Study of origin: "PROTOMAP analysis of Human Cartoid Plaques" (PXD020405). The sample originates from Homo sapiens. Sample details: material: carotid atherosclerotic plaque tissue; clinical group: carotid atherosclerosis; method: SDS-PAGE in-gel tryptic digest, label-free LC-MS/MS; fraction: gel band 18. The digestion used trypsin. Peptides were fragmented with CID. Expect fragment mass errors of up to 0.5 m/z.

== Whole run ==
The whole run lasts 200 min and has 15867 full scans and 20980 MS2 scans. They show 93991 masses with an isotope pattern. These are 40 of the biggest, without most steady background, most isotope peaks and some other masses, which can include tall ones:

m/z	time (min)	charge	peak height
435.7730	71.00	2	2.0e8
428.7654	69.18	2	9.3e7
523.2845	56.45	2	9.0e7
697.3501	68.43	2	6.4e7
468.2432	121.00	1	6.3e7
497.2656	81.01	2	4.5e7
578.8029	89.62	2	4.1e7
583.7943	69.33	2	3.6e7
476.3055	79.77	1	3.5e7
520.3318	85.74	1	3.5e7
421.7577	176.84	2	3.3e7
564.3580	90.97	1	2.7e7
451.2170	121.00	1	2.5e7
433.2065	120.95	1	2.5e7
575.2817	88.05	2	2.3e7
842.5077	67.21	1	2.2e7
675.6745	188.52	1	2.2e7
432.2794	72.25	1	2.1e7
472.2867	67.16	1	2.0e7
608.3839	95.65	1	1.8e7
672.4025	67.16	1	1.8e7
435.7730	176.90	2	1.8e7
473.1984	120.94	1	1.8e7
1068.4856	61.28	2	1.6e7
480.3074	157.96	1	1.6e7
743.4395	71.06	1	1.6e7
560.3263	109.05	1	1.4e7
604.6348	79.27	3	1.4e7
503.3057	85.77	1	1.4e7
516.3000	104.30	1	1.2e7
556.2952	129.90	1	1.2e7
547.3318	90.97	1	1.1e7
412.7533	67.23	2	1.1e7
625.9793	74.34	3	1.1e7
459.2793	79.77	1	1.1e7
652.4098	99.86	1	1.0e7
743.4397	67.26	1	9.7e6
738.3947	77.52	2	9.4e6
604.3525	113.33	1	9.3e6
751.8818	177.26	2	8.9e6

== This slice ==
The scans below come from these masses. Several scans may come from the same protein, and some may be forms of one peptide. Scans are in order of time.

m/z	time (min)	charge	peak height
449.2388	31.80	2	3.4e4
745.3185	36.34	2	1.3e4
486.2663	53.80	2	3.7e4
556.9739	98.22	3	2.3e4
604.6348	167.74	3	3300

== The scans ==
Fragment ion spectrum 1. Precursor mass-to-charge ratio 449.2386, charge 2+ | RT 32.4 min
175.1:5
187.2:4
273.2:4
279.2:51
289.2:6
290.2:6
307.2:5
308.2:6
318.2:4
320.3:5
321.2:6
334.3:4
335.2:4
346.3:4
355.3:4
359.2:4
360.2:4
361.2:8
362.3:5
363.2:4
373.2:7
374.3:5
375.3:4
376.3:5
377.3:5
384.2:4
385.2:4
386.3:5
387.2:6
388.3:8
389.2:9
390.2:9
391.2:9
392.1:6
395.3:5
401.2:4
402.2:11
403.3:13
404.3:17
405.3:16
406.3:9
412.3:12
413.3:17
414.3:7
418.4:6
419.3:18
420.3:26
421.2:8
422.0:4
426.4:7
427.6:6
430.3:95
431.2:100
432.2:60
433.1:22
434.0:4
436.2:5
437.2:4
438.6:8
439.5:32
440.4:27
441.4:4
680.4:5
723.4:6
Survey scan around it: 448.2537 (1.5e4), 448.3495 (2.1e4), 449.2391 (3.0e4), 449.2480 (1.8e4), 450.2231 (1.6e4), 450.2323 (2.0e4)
Peaks accounted for:
175.1	y1+ +R
308.2	b3+ +GSY
395.3	b4+ +S
723.4	b7+ +IKS
373.2	y3-NH3+
Sequence: GSYSIKSR, probability 40%

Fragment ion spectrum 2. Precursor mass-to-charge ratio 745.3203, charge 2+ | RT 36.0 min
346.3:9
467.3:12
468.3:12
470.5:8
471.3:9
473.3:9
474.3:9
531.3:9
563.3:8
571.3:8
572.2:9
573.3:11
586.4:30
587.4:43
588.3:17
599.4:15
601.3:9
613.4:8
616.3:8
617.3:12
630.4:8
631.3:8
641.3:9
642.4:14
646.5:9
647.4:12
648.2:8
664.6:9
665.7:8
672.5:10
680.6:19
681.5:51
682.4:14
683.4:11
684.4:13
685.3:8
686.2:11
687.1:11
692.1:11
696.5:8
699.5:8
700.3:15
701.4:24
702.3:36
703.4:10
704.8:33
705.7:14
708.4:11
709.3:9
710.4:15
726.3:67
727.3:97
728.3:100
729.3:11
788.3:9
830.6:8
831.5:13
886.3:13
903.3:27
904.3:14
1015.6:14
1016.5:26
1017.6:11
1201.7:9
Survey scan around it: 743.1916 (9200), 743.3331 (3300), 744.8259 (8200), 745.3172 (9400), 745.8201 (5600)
Peaks accounted for:
587.4	y5+
702.3	y6+ +D
831.5	y7+ +E
1016.5	y9+ +GQ
1201.7	y11+ +GQ
601.3	y11++
681.5	y12++ +C[Carbamidomethyl]
346.3	b4+
474.3	b5+ +Q
531.3	b6+ +G
788.3	b8+ +QE
903.3	b9+ +D
473.3	y4-NH3+
641.3	b7-H2O+
886.3	b9-NH3+
631.3	a7+
588.3	y5+ isotope
703.4	y6+ isotope
904.3	b9+ isotope
1017.6	y9+ isotope
Sequence: GAC[Carbamidomethyl]GQGQEDPN[Deamidated]SLR, probability 95%

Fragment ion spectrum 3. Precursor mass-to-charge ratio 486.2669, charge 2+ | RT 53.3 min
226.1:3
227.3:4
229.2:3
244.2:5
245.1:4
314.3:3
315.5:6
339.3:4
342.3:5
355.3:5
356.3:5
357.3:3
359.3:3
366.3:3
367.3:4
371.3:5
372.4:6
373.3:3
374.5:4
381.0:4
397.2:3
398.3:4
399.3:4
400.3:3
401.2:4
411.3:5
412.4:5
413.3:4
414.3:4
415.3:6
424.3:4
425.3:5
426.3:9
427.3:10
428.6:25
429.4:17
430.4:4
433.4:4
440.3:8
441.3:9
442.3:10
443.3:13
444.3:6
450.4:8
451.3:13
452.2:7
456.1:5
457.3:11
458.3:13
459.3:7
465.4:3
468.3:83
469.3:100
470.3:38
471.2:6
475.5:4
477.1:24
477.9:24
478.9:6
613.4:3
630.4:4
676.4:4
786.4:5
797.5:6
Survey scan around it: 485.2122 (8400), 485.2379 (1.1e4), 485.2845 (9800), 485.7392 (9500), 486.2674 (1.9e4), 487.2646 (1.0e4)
Peaks accounted for:
458.3	y4+
630.4	y6+ +TA
229.2	b2+ +NN
342.3	b3+ +L
443.3	b4+ +T
797.5	b8+
244.2	y2-H2O+
440.3	y4-H2O+
441.3	y4-NH3+
613.4	y6-NH3+
425.3	b4-H2O+
426.3	b4-NH3+
314.3	a3+
477.1	precursor-H2O++
Sequence: NNLTAPVSR, probability 25%; LASELWPR, probability 20%

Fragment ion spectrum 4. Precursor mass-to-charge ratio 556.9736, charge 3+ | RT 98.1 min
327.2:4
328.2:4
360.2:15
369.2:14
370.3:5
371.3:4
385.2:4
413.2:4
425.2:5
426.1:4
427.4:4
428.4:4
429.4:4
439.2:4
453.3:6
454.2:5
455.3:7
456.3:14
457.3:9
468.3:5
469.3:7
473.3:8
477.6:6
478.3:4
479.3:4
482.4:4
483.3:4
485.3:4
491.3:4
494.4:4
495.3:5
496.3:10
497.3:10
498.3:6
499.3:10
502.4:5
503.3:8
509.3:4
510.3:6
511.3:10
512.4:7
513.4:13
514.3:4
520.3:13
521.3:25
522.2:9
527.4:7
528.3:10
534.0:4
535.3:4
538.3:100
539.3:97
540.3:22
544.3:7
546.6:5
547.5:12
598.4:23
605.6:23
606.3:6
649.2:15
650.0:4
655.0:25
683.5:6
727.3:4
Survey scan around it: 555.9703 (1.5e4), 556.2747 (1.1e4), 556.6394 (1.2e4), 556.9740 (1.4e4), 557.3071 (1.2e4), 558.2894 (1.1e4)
Peaks accounted for: -
Sequence: no peptide assigned

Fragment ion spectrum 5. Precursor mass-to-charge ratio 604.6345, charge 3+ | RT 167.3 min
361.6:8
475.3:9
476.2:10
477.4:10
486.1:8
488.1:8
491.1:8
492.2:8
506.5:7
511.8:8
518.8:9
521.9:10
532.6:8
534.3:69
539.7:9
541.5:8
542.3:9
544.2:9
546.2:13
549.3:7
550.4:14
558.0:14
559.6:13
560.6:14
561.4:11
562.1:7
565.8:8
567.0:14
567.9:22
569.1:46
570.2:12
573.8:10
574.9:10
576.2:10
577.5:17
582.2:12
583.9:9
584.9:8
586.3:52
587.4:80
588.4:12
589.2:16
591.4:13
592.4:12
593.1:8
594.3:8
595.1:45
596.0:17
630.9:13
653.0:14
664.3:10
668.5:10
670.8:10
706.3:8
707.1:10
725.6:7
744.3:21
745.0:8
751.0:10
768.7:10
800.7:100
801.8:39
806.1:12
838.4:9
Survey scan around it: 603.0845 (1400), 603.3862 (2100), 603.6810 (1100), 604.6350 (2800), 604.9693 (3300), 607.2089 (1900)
Peaks accounted for: -
Sequence: no confident match

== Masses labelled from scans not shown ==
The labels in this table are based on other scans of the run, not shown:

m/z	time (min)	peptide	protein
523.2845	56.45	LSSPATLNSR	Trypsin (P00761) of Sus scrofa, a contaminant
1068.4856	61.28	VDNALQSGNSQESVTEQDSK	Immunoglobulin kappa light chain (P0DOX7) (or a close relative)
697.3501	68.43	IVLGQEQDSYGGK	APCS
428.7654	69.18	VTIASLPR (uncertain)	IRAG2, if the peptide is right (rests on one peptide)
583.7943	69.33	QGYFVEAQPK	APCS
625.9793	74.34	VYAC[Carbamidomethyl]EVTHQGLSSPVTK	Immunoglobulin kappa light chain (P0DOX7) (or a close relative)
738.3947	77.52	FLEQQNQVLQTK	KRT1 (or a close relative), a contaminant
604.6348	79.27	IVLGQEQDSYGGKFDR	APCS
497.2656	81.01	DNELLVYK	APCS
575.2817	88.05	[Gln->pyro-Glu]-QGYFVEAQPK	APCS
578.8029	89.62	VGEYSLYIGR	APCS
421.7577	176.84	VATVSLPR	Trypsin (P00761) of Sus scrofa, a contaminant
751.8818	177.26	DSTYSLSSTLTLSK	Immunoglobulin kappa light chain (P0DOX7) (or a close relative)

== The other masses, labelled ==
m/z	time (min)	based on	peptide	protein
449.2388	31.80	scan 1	GSYSIKSR (only a guess)	-
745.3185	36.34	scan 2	GAC[Carbamidomethyl]GQGQEDPN[Deamidated]SLR	HTRA1
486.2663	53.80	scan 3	NNLTAPVSR (only a guess)	-
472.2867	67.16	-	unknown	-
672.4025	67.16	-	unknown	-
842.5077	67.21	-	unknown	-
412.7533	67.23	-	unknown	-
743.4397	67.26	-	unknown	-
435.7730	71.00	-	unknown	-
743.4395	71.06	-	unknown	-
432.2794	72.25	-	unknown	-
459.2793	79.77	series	probably a PEG-type polymer or detergent, in a series with steps of C2H4O	-
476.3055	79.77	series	probably a PEG-type polymer or detergent, in a series with steps of C2H4O	-
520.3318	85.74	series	probably a PEG-type polymer or detergent, in a series with steps of C2H4O	-
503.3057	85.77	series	probably a PEG-type polymer or detergent, in a series with steps of C2H4O	-
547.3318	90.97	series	probably a PEG-type polymer or detergent, in a series with steps of C2H4O	-
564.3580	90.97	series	probably a PEG-type polymer or detergent, in a series with steps of C2H4O	-
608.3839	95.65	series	probably a PEG-type polymer or detergent, in a series with steps of C2H4O	-
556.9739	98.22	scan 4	unknown	-
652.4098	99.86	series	probably a PEG-type polymer or detergent, in a series with steps of C2H4O	-
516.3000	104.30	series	probably a PEG-type polymer or detergent, in a series with steps of C2H4O	-
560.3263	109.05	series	probably a PEG-type polymer or detergent, in a series with steps of C2H4O	-
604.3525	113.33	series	probably a PEG-type polymer or detergent, in a series with steps of C2H4O	-
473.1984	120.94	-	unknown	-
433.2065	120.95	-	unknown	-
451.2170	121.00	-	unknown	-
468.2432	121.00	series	probably a PEG-type polymer or detergent, in a series with steps of C2H4O	-
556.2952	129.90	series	probably a PEG-type polymer or detergent, in a series with steps of C2H4O	-
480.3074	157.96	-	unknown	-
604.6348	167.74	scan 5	unknown	-
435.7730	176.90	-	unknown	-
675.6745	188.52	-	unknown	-